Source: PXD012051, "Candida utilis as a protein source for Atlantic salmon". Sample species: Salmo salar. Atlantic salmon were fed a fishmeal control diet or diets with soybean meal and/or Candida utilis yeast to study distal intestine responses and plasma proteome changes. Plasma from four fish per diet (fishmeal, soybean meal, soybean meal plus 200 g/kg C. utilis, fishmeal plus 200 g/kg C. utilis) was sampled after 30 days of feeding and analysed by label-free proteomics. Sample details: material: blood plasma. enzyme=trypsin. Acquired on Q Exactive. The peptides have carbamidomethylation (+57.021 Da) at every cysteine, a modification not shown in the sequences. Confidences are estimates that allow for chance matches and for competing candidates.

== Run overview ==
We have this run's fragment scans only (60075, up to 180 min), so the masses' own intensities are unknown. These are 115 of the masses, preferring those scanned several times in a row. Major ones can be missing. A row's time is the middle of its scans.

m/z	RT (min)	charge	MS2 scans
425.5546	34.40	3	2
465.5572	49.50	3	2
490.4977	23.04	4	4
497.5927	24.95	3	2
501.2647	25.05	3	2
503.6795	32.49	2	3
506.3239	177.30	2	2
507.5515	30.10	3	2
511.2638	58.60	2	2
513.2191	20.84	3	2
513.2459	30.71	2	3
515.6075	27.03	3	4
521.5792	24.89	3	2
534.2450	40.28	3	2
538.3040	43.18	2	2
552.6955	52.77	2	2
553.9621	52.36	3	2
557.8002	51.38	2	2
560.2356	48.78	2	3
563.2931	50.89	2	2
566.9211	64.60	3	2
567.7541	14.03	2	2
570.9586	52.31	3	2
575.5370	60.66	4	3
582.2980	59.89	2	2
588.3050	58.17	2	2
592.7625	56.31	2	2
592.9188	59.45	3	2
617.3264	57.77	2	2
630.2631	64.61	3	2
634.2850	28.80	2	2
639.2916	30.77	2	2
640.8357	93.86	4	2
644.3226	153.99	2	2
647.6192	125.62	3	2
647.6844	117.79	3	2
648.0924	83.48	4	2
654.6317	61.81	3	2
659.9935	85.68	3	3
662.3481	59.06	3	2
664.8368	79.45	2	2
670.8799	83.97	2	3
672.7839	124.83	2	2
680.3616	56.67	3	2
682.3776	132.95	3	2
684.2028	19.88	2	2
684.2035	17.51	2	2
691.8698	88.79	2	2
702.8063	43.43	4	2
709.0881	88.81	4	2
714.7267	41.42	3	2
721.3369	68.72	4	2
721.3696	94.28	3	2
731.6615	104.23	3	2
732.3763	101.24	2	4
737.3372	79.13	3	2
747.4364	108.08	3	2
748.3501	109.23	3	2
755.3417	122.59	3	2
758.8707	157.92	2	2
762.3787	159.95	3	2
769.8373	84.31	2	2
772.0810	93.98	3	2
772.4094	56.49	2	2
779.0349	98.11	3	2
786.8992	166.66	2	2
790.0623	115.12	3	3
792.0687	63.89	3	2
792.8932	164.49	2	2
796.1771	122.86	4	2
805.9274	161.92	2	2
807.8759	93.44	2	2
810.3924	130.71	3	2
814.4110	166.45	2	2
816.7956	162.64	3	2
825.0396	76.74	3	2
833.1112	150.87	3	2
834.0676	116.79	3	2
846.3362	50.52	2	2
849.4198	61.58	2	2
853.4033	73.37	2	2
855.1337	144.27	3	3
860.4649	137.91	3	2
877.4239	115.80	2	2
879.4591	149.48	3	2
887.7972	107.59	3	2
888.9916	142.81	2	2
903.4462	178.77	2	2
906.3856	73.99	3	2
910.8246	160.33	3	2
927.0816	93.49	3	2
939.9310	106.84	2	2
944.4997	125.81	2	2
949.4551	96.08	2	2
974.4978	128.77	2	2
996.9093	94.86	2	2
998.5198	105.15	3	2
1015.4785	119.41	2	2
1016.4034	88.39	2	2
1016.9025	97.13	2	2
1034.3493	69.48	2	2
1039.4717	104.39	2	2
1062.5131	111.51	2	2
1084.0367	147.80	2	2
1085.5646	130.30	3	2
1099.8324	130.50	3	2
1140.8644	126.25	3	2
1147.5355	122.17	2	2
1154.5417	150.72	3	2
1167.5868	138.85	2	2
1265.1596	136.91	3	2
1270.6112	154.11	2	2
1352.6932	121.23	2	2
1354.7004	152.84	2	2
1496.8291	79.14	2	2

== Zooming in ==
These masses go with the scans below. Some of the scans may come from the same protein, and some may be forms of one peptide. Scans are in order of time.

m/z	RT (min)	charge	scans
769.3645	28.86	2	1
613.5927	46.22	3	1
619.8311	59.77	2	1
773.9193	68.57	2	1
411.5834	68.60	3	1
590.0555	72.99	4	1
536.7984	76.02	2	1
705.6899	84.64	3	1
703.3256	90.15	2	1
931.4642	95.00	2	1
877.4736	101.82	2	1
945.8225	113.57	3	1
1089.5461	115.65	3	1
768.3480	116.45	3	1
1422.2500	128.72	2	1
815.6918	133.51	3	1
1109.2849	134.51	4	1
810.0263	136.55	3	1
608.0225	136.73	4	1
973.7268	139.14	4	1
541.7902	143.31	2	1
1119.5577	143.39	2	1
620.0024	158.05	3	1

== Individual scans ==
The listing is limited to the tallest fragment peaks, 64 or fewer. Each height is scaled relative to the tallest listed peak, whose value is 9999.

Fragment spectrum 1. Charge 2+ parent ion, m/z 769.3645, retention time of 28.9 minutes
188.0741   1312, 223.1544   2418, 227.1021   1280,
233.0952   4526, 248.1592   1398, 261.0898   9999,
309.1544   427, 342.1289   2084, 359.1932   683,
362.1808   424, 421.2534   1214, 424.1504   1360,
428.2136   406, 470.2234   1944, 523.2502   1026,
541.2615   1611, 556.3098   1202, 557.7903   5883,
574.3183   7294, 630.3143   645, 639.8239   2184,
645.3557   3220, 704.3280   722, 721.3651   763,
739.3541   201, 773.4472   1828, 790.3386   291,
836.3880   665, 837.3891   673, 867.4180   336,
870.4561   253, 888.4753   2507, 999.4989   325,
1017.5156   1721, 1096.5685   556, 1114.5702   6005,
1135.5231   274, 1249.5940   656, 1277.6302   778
Peaks accounted for:
248.1592,y(2) +TK
574.3183,y(5) +PTQ
645.3557,y(6) +A
773.4472,y(7) +K
888.4753,y(8) +D
1017.5156,y(9) +E
1114.5702,y(10) +P
557.7903,y(10)++
1277.6302,y(11) +Y
261.0898,b(2) +ME
424.1504,b(3) +Y
359.1932,y(3)-NH3
556.3098,y(5)-H2O
870.4561,y(8)-H2O
999.4989,y(9)-H2O
1096.5685,y(10)-H2O
630.3143,y(11)-H2O++
233.0952,a(2)
227.1021,internal-PE
342.1289,internal-PED
428.2136,internal-PTQT
470.2234,internal-PEDK
541.2615,internal-PEDKA
Best match: MEYPEDKAPTQTK (0.99)
Looks chimeric with: HIEQSDQGCGGGGGKDNADVFR, charge 3, m/z 768.67; its peaks: y(3) 421.2534, y(6) 721.3651, y(7) 836.3880, y(13) 1249.5940

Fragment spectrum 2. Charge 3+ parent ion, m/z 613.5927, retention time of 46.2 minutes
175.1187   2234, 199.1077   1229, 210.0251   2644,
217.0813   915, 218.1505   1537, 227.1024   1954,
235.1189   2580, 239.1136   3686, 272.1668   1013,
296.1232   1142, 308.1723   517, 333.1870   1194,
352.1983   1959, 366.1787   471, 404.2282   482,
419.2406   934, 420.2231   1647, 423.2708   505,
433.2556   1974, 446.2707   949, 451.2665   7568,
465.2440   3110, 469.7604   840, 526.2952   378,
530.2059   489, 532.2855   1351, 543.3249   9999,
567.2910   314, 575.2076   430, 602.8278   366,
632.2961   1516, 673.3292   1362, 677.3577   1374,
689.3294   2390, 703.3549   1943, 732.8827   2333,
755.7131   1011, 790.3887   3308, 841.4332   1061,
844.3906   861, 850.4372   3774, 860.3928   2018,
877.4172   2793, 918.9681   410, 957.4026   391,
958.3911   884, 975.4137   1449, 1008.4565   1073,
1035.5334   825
Peaks accounted for:
175.1187,y(1) +R
333.1870,y(3) +SA
446.2707,y(4) +L
543.3249,y(5) +P
272.1668,y(5)++
703.3549,y(6) +C
790.3887,y(7) +S
877.4172,y(8) +S
1008.4565,y(9) +M
526.2952,y(5)-NH3
860.3928,y(8)-NH3
Best match: GSENADEQMSSCPLSAR (0.99)

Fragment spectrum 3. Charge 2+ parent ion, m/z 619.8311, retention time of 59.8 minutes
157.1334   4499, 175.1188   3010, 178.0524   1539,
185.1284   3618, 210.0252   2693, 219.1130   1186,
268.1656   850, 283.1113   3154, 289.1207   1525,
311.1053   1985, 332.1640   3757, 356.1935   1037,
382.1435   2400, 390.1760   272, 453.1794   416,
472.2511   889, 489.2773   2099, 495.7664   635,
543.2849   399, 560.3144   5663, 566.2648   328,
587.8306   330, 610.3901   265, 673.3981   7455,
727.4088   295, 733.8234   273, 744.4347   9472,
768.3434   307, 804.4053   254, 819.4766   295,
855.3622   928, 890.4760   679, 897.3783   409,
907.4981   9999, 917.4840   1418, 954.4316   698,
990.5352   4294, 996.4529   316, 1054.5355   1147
Peaks accounted for:
175.1188,y(1) +R
489.2773,y(4) +NTV
560.3144,y(5) +A
673.3981,y(6) +L
744.4347,y(7) +A
907.4981,y(8) +Y
1054.5355,y(9) +M(+15.99)
185.1284,b(2) +AI
332.1640,b(3) +M(+15.99)
566.2648,b(5) +YA
472.2511,y(4)-NH3
543.2849,y(5)-NH3
727.4088,y(7)-NH3
890.4760,y(8)-NH3
990.5352,y(9)-CH4SO
268.1656,b(3)-CH4SO
157.1334,a(2)
587.8306,p-CH4SO++
283.1113,internal-M(+15.99)Y-CO
311.1053,internal-M(+15.99)Y
382.1435,internal-M(+15.99)YA
Best match: AIM(+15.99)YALANTVR (0.99)

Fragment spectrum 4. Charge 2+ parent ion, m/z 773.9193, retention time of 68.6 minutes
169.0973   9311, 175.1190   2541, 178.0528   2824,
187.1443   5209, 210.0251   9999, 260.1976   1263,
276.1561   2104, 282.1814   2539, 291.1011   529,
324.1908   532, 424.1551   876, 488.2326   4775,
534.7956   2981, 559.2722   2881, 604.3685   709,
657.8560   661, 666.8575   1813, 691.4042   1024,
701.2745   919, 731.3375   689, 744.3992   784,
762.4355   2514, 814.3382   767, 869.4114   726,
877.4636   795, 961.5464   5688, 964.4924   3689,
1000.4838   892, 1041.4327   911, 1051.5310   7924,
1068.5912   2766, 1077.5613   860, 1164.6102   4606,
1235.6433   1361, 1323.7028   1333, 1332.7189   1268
Peaks accounted for:
260.1976,y(2) +LK
604.3685,y(6)
691.4042,y(7) +S
762.4355,y(8) +A
877.4636,y(9) +D
964.4924,y(10) +S
1051.5310,y(11) +S
1164.6102,y(12) +L
1235.6433,y(13) +A
1332.7189,y(14) +P
666.8575,y(14)++
657.8560,y(14)-H2O++
187.1443,a(2)
282.1814,internal-IPA
Best match: TIPALSSDASATATLK (0.99)

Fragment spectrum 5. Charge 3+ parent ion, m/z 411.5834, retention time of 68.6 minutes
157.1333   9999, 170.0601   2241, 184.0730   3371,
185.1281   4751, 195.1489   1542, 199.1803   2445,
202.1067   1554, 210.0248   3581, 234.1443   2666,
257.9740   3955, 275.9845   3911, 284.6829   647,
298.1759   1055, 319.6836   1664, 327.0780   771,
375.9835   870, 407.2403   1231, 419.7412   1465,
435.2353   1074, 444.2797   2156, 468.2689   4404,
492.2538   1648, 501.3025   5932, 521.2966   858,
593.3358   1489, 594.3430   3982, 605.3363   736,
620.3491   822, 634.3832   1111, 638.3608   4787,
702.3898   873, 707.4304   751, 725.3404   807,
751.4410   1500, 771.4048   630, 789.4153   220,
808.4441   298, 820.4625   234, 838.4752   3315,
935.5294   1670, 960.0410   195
Peaks accounted for:
234.1443,y(2) +SK
444.2797,y(4) +PL
501.3025,y(5) +G
638.3608,y(6) +H
319.6836,y(6)++
751.4410,y(7) +L
838.4752,y(8) +S
419.7412,y(8)++
935.5294,y(9) +P
468.2689,y(9)++
185.1281,b(2) +AL
620.3491,y(6)-H2O
820.4625,y(8)-H2O
157.1333,a(2)
298.1759,internal-LPS
435.2353,internal-PSLH
492.2538,internal-PSLHG
Best match: ALLPSLHGPLSK (0.99)

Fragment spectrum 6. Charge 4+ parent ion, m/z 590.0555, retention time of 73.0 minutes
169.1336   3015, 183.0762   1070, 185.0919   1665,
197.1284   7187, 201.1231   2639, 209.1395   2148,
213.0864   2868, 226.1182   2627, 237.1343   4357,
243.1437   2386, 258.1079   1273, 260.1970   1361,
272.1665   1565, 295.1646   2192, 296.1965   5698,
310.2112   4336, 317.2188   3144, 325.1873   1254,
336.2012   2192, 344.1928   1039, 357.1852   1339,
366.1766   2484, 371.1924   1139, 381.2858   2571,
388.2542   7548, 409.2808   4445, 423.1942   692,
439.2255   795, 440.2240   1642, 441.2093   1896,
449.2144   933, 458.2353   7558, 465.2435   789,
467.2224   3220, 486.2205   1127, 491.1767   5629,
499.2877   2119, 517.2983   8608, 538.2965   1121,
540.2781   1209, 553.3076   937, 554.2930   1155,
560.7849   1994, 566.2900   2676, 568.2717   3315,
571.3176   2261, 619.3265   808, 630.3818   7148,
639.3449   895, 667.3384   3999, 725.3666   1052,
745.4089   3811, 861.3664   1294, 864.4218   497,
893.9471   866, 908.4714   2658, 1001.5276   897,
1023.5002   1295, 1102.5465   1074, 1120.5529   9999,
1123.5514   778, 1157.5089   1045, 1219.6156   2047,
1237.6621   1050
Peaks accounted for:
260.1970,y(2) +IK
317.2188,y(3) +G
388.2542,y(4) +A
517.2983,y(5) +E
630.3818,y(6) +I
745.4089,y(7) +D
908.4714,y(8) +Y
1023.5002,y(9) +D
1120.5529,y(10) +P
560.7849,y(10)++
1219.6156,y(11) +V
893.9471,y(16)++
243.1437,b(2) +NK
357.1852,b(3) +N
458.2353,b(4) +T
571.3176,b(5) +L
1001.5276,b(9)
1237.6621,b(11) +HV
619.3265,b(11)++
725.3666,b(13)++ +PD
864.4218,b(15)++ +YD
499.2877,y(5)-H2O
1102.5465,y(10)-H2O
226.1182,b(2)-NH3
440.2240,b(4)-H2O
441.2093,b(4)-NH3
553.3076,b(5)-H2O
554.2930,b(5)-NH3
169.1336,internal-VP-CO
185.0919,internal-PD-CO
197.1284,internal-VP
209.1395,internal-VH-CO
213.0864,internal-PD
237.1343,internal-VH
258.1079,internal-EAG
336.2012,internal-VHV
344.1928,internal-KNT
366.1766,internal-EVH
371.1924,internal-IEAG
449.2144,internal-HVPD
465.2435,internal-EVHV
467.2224,internal-TEVH
491.1767,internal-PDYD
Best match: NKNTLTTEVHVPDYDIEAGIK (0.99)

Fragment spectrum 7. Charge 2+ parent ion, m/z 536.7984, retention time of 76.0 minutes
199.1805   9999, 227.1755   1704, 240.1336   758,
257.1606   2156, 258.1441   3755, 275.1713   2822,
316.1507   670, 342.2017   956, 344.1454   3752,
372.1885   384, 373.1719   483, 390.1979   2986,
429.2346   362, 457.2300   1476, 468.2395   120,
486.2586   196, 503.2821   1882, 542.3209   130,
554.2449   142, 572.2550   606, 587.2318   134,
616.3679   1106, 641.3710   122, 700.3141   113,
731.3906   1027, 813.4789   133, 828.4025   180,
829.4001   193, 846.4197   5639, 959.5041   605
Peaks accounted for:
275.1713,y(2) +QK
390.1979,y(3) +D
503.2821,y(4) +L
616.3679,y(5) +I
731.3906,y(6) +D
846.4197,y(7) +D
959.5041,y(8) +I
227.1755,b(2) +LI
342.2017,b(3) +D
457.2300,b(4) +D
257.1606,y(2)-H2O
258.1441,y(2)-NH3
372.1885,y(3)-H2O
373.1719,y(3)-NH3
486.2586,y(4)-NH3
828.4025,y(7)-H2O
829.4001,y(7)-NH3
199.1805,a(2)
429.2346,a(4)
344.1454,internal-IDD
Best match: LIDDILDQK (0.99)

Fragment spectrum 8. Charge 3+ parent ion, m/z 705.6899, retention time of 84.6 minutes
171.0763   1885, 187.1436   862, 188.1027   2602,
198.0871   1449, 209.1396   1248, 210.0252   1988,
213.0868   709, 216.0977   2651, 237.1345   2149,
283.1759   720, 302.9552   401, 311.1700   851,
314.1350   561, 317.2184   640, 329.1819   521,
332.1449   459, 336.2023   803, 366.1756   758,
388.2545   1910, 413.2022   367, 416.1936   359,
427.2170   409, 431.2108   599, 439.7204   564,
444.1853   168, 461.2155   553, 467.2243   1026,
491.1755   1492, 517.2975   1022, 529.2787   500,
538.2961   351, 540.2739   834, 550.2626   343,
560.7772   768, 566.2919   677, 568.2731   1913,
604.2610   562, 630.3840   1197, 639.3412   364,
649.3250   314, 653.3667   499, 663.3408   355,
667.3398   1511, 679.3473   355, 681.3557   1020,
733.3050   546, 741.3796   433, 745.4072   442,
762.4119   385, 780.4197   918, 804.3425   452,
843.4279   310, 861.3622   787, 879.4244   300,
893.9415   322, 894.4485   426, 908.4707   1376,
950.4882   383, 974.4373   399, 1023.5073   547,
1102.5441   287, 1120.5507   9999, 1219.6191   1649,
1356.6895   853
Compared with scan 6, this peptide measures about 242.15 Da lighter. Shared peaks include scan 6's y(6), y(7), y(8), y(9), y(10), y(10)++, y(11) and y(16)++. Moved by the same mass: that scan's b(5) to 329.1819 (b(3) here).
Peaks accounted for:
317.2184,y(3) +GIK
388.2545,y(4) +A
517.2975,y(5) +E
630.3840,y(6) +I
745.4072,y(7) +D
908.4707,y(8) +Y
1023.5073,y(9) +D
1120.5507,y(10) +P
560.7772,y(10)++
1219.6191,y(11) +V
1356.6895,y(12) +H
843.4279,y(15)++ +TEV
893.9415,y(16)++ +T
950.4882,y(17)++ +L
216.0977,b(2) +NT
329.1819,b(3) +L
1102.5441,y(10)-H2O
198.0871,b(2)-H2O
311.1700,b(3)-H2O
413.2022,b(4)-NH3
741.3796,b(7)-H2O
879.4244,b(8)-NH3
439.7204,b(8)-H2O++
188.1027,a(2)
209.1396,internal-VH-CO
213.0868,internal-PD
237.1345,internal-VH
314.1350,internal-TTE-H2O
332.1449,internal-TTE
336.2023,internal-VHV
366.1756,internal-EVH
431.2108,internal-TTEV
467.2243,internal-TEVH
491.1755,internal-PDYD
604.2610,internal-PDYDI
733.3050,internal-PDYDIE
894.4485,y(16)++ iso1
Best match: NTLTTEVHVPDYDIEAGIK (0.99)

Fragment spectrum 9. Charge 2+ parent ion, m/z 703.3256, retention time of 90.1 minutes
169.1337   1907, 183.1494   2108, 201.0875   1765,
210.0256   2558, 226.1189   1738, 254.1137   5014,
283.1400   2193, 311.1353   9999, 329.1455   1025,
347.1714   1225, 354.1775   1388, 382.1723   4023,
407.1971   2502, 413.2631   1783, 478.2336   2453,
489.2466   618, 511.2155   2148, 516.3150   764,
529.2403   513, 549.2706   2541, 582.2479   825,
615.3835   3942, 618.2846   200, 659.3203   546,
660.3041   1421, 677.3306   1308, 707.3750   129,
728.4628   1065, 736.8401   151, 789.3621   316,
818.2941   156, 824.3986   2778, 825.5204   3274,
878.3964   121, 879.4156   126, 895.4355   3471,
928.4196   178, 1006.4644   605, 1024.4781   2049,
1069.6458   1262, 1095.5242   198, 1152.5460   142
Peaks accounted for:
407.1971,y(3) +MEK
478.2336,y(4) +A
549.2706,y(5) +A
677.3306,y(6) +Q
824.3986,y(7) +F
895.4355,y(8) +A
1024.4781,y(9) +E
1095.5242,y(10) +A
1152.5460,y(11) +G
254.1137,b(3) +(-17.03)-QAA
311.1353,b(4) +G
382.1723,b(5) +A
511.2155,b(6) +E
582.2479,b(7) +A
928.4196,b(10) +FQA
659.3203,y(6)-H2O
660.3041,y(6)-NH3
1006.4644,y(9)-H2O
226.1189,a(3)
283.1400,a(4)
354.1775,a(5)
201.0875,internal-AE
329.1455,internal-AGAE
347.1714,internal-AFQ
Best match: (-17.03)-QAAGAEAFQAAMEK (0.99)

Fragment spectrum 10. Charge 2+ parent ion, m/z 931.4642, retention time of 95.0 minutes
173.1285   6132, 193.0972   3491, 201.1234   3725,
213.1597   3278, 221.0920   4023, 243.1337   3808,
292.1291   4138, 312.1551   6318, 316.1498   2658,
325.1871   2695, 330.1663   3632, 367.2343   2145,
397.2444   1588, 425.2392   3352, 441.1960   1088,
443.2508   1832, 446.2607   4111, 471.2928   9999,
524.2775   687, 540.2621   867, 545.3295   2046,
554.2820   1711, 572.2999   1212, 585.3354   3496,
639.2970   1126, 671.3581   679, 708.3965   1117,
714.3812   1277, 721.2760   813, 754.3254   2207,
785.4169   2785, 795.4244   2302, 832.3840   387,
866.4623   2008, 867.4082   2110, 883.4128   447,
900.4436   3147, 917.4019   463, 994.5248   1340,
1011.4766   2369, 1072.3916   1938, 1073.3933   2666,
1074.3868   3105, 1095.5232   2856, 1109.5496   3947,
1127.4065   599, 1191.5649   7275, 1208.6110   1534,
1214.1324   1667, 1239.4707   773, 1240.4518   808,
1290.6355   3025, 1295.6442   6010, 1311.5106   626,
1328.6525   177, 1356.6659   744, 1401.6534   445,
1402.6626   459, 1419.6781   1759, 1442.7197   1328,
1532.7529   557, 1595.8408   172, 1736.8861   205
Peaks accounted for:
471.2928,y(4)
585.3354,y(5) +N
714.3812,y(6) +E
785.4169,y(7) +A
900.4436,y(8) +D
1191.5649,y(10) +YQ
1290.6355,y(11) +V
1419.6781,y(12) +E
1532.7529,y(13) +L
330.1663,b(3) +ESL
443.2508,b(4) +L
671.3581,b(6) +EV
883.4128,y(8)-NH3
1011.4766,y(9)-NH3
1402.6626,y(12)-NH3
312.1551,b(3)-H2O
425.2392,b(4)-H2O
554.2820,b(5)-H2O
325.1871,internal-PVQ
Best match: ESLLEVYQDAENPVQK (0.99)

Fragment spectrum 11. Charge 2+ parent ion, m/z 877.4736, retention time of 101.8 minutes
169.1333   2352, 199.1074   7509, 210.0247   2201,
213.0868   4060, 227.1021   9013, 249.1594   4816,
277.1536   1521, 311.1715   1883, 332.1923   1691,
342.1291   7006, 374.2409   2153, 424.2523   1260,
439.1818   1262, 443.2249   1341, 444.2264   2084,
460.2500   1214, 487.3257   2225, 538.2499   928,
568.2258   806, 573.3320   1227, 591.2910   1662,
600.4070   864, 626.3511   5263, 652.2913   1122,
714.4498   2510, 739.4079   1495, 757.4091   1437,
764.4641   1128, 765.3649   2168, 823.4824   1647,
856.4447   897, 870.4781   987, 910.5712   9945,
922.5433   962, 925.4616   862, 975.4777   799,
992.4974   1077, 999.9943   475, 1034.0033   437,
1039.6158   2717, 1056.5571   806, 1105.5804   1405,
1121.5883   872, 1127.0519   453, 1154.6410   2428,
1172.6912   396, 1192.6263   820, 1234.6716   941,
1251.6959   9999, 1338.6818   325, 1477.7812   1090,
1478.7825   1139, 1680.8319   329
Peaks accounted for:
374.2409,y(3) +NIK
487.3257,y(4) +L
600.4070,y(5) +I
714.4498,y(6) +N
910.5712,y(8) +PV
1039.6158,y(9) +E
1154.6410,y(10) +D
1251.6959,y(11) +P
626.3511,y(11)++
1477.7812,y(13) +PE
277.1536,b(2) +LY
1234.6716,y(11)-NH3
249.1594,a(2)
199.1074,internal-PE-CO
213.0868,internal-PD
227.1021,internal-PE
311.1715,internal-PVN
342.1291,internal-EPD
424.2523,internal-PVNI
439.1818,internal-PEPD
538.2499,internal-PDEPV
568.2258,internal-PEPDE
652.2913,internal-PDEPVN
1478.7825,y(13) iso1
Best match: LYPEPDEPVNILNIK (0.99)

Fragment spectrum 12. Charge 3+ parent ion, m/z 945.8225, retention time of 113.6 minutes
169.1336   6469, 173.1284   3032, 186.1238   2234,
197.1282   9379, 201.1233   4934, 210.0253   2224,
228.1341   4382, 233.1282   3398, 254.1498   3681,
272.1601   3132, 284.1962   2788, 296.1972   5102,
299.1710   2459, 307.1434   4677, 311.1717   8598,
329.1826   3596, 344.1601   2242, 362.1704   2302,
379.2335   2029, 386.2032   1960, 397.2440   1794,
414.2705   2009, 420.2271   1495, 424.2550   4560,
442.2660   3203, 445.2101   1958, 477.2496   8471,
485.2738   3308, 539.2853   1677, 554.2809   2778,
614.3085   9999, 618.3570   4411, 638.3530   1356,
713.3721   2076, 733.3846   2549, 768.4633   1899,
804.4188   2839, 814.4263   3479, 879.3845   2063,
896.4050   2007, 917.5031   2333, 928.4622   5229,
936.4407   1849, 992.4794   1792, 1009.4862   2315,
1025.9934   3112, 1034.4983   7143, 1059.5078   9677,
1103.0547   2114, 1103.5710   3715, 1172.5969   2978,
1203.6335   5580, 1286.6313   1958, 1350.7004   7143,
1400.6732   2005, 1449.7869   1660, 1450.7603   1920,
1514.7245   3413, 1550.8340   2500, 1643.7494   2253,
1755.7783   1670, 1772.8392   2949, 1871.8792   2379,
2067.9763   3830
Peaks accounted for:
307.1434,y(2) +CK
420.2271,y(3) +L
477.2496,y(4) +G
614.3085,y(5) +H
713.3721,y(6) +V
814.4263,y(7) +T
928.4622,y(8) +N
1059.5078,y(9) +M
1172.5969,y(10) +I
1286.6313,y(11) +N
1400.6732,y(12) +N
1514.7245,y(13) +N
1643.7494,y(14) +E
1871.8792,y(16) +VE
936.4407,y(16)++
2067.9763,y(18) +PV
1034.4983,y(18)++
284.1962,b(3) +GII
442.2660,b(5) +SA
768.4633,b(8) +LNV
1755.7783,y(15)-NH3
1025.9934,y(18)-NH3++
424.2550,b(5)-H2O
414.2705,a(5)
169.1336,internal-VP-CO
173.1284,internal-IS-CO
197.1282,internal-VP
201.1233,internal-IS
228.1341,internal-LN
254.1498,internal-ISA-H2O
272.1601,internal-ISA
296.1972,internal-VPV
299.1710,internal-ALN
311.1717,internal-NVP
386.2032,internal-SALN
554.2809,internal-PVVEE
Best match: GIISALNVPVVEENNNIMNTVHGLCK (0.99)

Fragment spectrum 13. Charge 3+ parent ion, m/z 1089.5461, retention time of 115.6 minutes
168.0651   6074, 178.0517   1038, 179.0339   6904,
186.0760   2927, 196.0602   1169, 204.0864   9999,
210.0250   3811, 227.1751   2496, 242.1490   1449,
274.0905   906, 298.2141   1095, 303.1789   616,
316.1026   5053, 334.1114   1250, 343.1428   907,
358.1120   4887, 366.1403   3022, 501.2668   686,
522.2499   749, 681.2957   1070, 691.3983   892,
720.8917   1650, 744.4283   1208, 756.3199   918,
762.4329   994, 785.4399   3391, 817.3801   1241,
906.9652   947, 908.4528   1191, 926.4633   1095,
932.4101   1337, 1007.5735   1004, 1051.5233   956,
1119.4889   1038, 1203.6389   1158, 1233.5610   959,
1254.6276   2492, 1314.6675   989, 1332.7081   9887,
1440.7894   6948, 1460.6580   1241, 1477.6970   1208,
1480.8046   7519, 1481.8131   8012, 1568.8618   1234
Peaks accounted for:
691.3983,y(7)
762.4329,y(8) +A
1051.5233,y(11) +SSD
1332.7081,y(14) +PAL
817.3801,b(7)
932.4101,b(8) +N(+0.98)
1233.5610,b(11) +GML
744.4283,y(8)-H2O
1314.6675,y(14)-H2O
Best match: ARLESMEN(+0.98)GMLQVQMTIPALSSDASATATLK as its M+1 isotope (0.55)

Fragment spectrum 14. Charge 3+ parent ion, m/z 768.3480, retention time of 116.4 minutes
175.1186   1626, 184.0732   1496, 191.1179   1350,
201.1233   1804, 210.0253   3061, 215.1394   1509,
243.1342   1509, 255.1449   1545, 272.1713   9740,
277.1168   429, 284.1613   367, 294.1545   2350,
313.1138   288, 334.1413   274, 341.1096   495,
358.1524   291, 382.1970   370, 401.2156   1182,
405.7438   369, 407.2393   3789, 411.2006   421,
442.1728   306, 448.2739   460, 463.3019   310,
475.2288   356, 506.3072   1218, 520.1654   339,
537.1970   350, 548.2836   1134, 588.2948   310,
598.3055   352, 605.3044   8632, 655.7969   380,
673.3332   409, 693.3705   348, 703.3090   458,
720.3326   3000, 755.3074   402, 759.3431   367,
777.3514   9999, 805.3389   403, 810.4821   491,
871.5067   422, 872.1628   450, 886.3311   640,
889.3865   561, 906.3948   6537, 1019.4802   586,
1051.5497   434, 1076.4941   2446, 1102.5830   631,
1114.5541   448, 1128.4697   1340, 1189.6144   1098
Peaks accounted for:
175.1186,y(1) +R
272.1713,y(2) +P
401.2156,y(3) +E
548.2836,y(4) +F
605.3044,y(5) +G
720.3326,y(6) +N(+0.98)
777.3514,y(7) +G
906.3948,y(8) +E
1019.4802,y(9) +I
1076.4941,y(10) +G
588.2948,y(11)++ +V
755.3074,b(7)
886.3311,b(8) +M
1128.4697,b(10) +LE
255.1449,y(2)-NH3
294.1545,y(5)-H2O++
703.3090,y(6)-NH3
759.3431,y(7)-H2O
191.1179,a(2)
215.1394,internal-LE-CO
243.1342,internal-LE
277.1168,internal-FE
334.1413,internal-GFE
Best match: AFGYNSDMLEVGIEGN(+0.98)GFEPR (0.99)

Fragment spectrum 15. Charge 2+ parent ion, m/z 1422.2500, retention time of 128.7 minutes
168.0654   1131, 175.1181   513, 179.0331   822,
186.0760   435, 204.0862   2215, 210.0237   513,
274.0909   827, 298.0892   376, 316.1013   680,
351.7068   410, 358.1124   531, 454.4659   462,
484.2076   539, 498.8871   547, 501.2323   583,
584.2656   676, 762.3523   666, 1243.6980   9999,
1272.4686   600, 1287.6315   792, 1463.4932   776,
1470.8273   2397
Peaks accounted for:
175.1181,y(1) +R
1243.6980,y(12)
1470.8273,y(14) +NI
501.2323,b(5)
484.2076,b(5)-NH3
Best match: NTDGLVMQLETAVNIPGTSSVQTVIVR as its M+1 isotope (0.55)

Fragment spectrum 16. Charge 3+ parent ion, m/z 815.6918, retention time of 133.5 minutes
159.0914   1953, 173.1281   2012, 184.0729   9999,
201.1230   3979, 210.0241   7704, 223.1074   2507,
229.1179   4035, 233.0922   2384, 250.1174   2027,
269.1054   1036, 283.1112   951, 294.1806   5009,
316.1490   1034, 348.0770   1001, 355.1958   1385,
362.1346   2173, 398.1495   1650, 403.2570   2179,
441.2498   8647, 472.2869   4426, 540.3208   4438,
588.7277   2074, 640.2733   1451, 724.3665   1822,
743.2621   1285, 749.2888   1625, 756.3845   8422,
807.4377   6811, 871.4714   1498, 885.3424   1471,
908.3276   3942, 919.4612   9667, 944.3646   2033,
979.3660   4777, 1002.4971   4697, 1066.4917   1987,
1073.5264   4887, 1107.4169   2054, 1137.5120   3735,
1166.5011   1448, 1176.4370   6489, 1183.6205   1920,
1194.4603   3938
Peaks accounted for:
294.1806,y(2) +FK
441.2498,y(3) +F
540.3208,y(4) +V
756.3845,y(6) +SE
919.4612,y(7) +Y
1066.4917,y(8) +M(+15.99)
1137.5120,y(9) +A
908.3276,b(7)
979.3660,b(8) +A
1107.4169,b(9) +Q
1194.4603,b(10) +S
1002.4971,y(8)-CH4SO
1073.5264,y(9)-CH4SO
233.0922,b(2)-H2O
362.1346,b(3)-H2O
1176.4370,b(10)-H2O
588.7277,b(10)-H2O++
944.3646,b(16)-NH3++
223.1074,a(2)
173.1281,internal-SL-CO
201.1230,internal-SL
229.1179,internal-EV
269.1054,internal-HM
316.1490,internal-SEV
398.1495,internal-MEH
Best match: YSEMEHMAQSLAM(+15.99)YSEVFFK as its M+1 isotope (0.99)

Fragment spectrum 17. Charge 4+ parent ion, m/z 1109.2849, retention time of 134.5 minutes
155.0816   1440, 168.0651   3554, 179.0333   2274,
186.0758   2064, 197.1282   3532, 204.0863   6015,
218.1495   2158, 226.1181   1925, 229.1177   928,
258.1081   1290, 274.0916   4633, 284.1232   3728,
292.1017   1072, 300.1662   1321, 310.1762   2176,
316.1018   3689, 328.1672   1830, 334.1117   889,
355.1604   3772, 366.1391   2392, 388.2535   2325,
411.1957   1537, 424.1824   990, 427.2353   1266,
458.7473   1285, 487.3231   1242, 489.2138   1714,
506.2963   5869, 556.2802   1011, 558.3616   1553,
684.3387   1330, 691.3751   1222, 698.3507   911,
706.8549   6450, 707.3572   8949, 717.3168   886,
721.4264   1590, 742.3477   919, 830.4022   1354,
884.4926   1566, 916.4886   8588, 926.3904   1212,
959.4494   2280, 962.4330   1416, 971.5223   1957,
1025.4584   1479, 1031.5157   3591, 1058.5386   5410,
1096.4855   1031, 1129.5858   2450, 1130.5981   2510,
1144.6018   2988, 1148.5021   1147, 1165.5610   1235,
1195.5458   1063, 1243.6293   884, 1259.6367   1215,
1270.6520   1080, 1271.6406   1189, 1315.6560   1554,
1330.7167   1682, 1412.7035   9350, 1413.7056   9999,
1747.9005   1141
Peaks accounted for:
310.1762,y(2) +YK
506.2963,y(4) +PV
691.3751,y(6) +GQ
916.4886,y(8) +PQ
458.7473,y(8)++
1031.5157,y(9) +D
1144.6018,y(10) +I
1330.7167,y(12) +SV
489.2138,b(4)
717.3168,b(6) +VE
830.4022,b(7) +L
959.4494,b(8) +E
355.1604,internal-PQE
411.1957,internal-PQGQ
Best match: VTCQVELEVPQECSFVLHTADCALSEVSVIDPQGQPVYK as its M+2 isotope (0.85)

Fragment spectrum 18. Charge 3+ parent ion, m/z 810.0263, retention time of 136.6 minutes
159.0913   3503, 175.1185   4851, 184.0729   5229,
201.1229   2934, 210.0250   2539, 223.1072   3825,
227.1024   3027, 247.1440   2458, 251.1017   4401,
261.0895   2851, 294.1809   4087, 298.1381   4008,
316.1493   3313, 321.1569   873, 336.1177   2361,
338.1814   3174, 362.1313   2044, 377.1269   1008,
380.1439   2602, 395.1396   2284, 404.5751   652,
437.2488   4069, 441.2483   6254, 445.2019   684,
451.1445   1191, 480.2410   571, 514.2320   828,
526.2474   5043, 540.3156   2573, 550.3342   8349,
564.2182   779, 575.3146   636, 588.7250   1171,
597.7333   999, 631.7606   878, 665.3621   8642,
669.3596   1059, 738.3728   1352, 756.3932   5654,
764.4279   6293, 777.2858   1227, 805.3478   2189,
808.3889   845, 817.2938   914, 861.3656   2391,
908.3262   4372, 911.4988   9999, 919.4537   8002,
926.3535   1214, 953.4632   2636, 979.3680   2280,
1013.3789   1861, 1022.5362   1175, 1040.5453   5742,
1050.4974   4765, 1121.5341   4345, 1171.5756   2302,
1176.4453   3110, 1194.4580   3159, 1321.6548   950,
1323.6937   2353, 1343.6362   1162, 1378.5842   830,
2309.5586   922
Peaks accounted for:
294.1809,y(2) +FK
441.2483,y(3) +F
540.3156,y(4) +V
669.3596,y(5) +E
756.3932,y(6) +S
919.4537,y(7) +Y
1050.4974,y(8) +M
1121.5341,y(9) +A
1321.6548,y(11) +SL
251.1017,b(2) +YS
380.1439,b(3) +E
777.2858,b(6) +MEH
908.3262,b(7) +M
979.3680,b(8) +A
1194.4580,b(10) +QS
597.7333,b(10)++
1378.5842,b(12) +LA
738.3728,y(6)-H2O
362.1313,b(3)-H2O
1176.4453,b(10)-H2O
588.7250,b(10)-H2O++
223.1072,a(2)
298.1381,internal-SEV-H2O
316.1493,internal-SEV
Best match: YSEMEHMAQSLAMYSEVFFK (0.99)

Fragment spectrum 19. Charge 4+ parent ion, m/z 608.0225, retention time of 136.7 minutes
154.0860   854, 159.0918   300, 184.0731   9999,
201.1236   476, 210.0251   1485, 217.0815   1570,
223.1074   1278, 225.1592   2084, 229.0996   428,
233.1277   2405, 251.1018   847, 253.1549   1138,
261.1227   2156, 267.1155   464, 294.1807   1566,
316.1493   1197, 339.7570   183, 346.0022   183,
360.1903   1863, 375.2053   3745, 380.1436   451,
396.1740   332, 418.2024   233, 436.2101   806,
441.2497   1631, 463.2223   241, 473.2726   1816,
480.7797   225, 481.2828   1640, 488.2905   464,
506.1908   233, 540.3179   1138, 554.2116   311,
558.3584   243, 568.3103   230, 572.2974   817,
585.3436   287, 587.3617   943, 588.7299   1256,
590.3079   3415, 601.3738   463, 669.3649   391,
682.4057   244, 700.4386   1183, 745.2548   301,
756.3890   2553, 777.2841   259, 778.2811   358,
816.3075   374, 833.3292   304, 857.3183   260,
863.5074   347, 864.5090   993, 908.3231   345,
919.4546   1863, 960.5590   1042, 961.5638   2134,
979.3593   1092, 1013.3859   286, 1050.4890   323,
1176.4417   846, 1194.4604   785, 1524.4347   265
Peaks accounted for:
294.1807,y(2) +FK
441.2497,y(3) +F
540.3179,y(4) +V
669.3649,y(5) +E
756.3890,y(6) +S
919.4546,y(7) +Y
1050.4890,y(8) +M
251.1018,b(2) +YS
380.1436,b(3) +E
777.2841,b(6) +MEH
908.3231,b(7) +M
979.3593,b(8) +A
554.2116,b(9)++ +Q
1194.4604,b(10) +S
1176.4417,b(10)-H2O
588.7299,b(10)-H2O++
223.1074,a(2)
316.1493,internal-SEV
778.2811,b(6) iso1
Best match: YSEMEHMAQSLAMYSEVFFK as its M+1 isotope (0.99)

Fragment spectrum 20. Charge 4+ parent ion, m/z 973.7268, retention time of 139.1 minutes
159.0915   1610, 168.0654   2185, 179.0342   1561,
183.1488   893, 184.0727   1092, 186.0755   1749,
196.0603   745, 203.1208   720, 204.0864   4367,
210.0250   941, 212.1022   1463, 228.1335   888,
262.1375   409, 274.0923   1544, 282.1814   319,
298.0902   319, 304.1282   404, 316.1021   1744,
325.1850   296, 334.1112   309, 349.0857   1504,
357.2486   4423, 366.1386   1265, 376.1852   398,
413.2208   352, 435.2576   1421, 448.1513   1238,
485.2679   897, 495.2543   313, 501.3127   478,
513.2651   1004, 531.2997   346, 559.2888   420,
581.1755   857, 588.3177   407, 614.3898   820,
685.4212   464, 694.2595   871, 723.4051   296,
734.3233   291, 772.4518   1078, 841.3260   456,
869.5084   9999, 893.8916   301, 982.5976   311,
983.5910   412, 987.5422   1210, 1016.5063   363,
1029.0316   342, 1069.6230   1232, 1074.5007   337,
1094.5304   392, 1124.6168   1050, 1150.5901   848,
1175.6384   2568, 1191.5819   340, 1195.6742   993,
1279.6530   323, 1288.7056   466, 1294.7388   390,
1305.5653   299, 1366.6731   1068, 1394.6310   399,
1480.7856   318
Peaks accounted for:
357.2486,y(3) +PLK
614.3898,y(6) +SGL
685.4212,y(7) +A
772.4518,y(8) +S
869.5084,y(9) +P
435.2576,y(9)++
982.5976,y(10) +L
1069.6230,y(11) +S
559.2888,b(5)
203.1208,a(2)
376.1852,internal-FLD
513.2651,internal-PSASGL
Best match: VMQSLMSSTDNELYAHYIFLDESFSLPSASGLPLK as its M+1 isotope (0.55); VMQSLMSSTDN(+0.98)ELYAHYIFLDESFSLPSASGLPLK (0.05)
Either deamidation, or the instrument picked a heavier isotope.

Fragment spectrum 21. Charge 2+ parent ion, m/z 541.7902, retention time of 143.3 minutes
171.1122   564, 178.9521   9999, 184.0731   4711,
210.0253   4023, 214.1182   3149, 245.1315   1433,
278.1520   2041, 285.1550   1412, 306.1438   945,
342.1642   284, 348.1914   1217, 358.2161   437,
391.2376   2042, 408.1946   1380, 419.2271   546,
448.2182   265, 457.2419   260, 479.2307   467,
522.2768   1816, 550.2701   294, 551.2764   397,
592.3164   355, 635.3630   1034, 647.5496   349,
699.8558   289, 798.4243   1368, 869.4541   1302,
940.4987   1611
Peaks accounted for:
278.1520,y(2) +MK
391.2376,y(3) +L
522.2768,y(4) +M
635.3630,y(5) +L
798.4243,y(6) +Y
869.4541,y(7) +A
940.4987,y(8) +A
214.1182,b(2) +(+43.01)-VA
285.1550,b(3) +A
448.2182,b(4) +Y
306.1438,internal-AAY
348.1914,internal-AYL
358.2161,internal-LML
408.1946,internal-YLM
419.2271,internal-AAYL
479.2307,internal-AYLM
Best match: (+43.01)-VAAYLMLMK (0.85)

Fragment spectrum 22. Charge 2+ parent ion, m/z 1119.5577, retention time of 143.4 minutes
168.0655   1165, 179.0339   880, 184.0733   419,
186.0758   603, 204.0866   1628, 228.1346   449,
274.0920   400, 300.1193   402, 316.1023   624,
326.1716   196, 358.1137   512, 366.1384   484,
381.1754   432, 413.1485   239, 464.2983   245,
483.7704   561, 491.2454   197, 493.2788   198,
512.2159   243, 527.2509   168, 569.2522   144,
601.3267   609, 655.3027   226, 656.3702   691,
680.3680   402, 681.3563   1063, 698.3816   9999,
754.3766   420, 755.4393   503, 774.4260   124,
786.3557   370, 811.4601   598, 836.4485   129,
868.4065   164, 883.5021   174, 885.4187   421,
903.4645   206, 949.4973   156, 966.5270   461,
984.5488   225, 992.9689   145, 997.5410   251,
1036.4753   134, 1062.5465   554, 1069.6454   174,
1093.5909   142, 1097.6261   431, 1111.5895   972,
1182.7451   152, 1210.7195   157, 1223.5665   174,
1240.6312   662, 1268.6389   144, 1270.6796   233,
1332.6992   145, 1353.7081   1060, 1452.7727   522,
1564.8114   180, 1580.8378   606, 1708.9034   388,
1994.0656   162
Peaks accounted for:
601.3267,y(5)
698.3816,y(6) +P
811.4601,y(7) +I
997.5410,y(8) +W
1111.5895,y(9) +N
1240.6312,y(10) +E
1353.7081,y(11) +L
1452.7727,y(12) +V
1580.8378,y(13) +Q
1708.9034,y(14) +Q
786.3557,b(7)
885.4187,b(8) +V
680.3680,y(6)-H2O
681.3563,y(6)-NH3
1093.5909,y(9)-H2O
413.1485,b(4)-H2O
512.2159,b(5)-H2O
1223.5665,b(11)-H2O
228.1346,internal-VQ
300.1193,internal-PDS
464.2983,internal-PPLR
655.3027,internal-PDSVQQ
Best match: MPDSVQQVLENWIPPLRSE (0.99)

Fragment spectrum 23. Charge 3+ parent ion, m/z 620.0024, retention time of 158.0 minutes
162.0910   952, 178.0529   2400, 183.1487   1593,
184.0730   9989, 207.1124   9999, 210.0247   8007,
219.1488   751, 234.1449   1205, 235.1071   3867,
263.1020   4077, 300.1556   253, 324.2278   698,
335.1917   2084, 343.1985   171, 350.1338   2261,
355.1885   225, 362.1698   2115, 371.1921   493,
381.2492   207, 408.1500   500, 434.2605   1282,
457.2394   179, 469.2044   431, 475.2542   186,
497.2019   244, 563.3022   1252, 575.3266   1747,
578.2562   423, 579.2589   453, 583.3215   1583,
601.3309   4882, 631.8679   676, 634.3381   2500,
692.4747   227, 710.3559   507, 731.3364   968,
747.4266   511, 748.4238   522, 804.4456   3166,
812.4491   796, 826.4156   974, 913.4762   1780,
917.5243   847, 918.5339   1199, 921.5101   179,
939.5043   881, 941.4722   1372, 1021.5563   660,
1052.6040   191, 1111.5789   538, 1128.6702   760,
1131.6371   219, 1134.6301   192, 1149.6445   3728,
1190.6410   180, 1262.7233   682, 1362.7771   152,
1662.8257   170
Peaks accounted for: no assignments
Best match: unassigned

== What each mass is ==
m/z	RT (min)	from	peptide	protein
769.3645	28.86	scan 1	MEYPEDKAPTQTK	apoba
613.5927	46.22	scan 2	GSENADEQMSSCPLSAR	apoba
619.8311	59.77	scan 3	AIM(+15.99)YALANTVR	apoba
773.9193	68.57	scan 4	TIPALSSDASATATLK	apoba
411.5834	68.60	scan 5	ALLPSLHGPLSK	apoba
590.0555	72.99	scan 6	NKNTLTTEVHVPDYDIEAGIK	apoba
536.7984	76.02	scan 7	LIDDILDQK	apoba
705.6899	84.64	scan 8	NTLTTEVHVPDYDIEAGIK	apoba
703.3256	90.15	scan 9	(-17.03)-QAAGAEAFQAAMEK	apoba
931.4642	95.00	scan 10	ESLLEVYQDAENPVQK	apoba
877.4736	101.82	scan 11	LYPEPDEPVNILNIK	apoba
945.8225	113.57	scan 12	GIISALNVPVVEENNNIMNTVHGLCK	apoba
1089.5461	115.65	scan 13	ARLESMEN(+0.98)GMLQVQMTIPALSSDASATATLK as its M+1 isotope (uncertain)	apoba, if the peptide is right
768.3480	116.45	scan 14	AFGYNSDMLEVGIEGN(+0.98)GFEPR	apoba
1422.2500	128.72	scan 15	NTDGLVMQLETAVNIPGTSSVQTVIVR as its M+1 isotope (uncertain)	apoba, if the peptide is right
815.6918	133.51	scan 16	YSEMEHMAQSLAM(+15.99)YSEVFFK as its M+1 isotope	apoba
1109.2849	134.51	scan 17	VTCQVELEVPQECSFVLHTADCALSEVSVIDPQGQPVYK as its M+2 isotope	apoba
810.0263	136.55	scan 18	YSEMEHMAQSLAMYSEVFFK	apoba
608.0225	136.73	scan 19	YSEMEHMAQSLAMYSEVFFK as its M+1 isotope	apoba
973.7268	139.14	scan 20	VMQSLMSSTDNELYAHYIFLDESFSLPSASGLPLK as its M+1 isotope (uncertain)	apoba, if the peptide is right
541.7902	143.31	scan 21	(+43.01)-VAAYLMLMK	apoba
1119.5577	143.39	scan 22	MPDSVQQVLENWIPPLRSE	apoba
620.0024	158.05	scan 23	unknown	-

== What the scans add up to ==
- Scans 1, 2, 3, 4, 5, 6, 7, 8, 9, 10, 11, 12, 14, 16, 17, 18, 19, 21 and 22: 17 peptides of Apolipoprotein B-100 (apoba, A0A1S3SQ44). These scans cover residues 21-37, 68-120, 135-149, 151-176, 214-225, 298-310, 428-438, 529-544, 546-554, 656-676, 702-720, 769-788, 1038-1058, 1107-1122 and 1184-1192 of its 4369 residues. Scans 13, 15 and 20 may belong here too.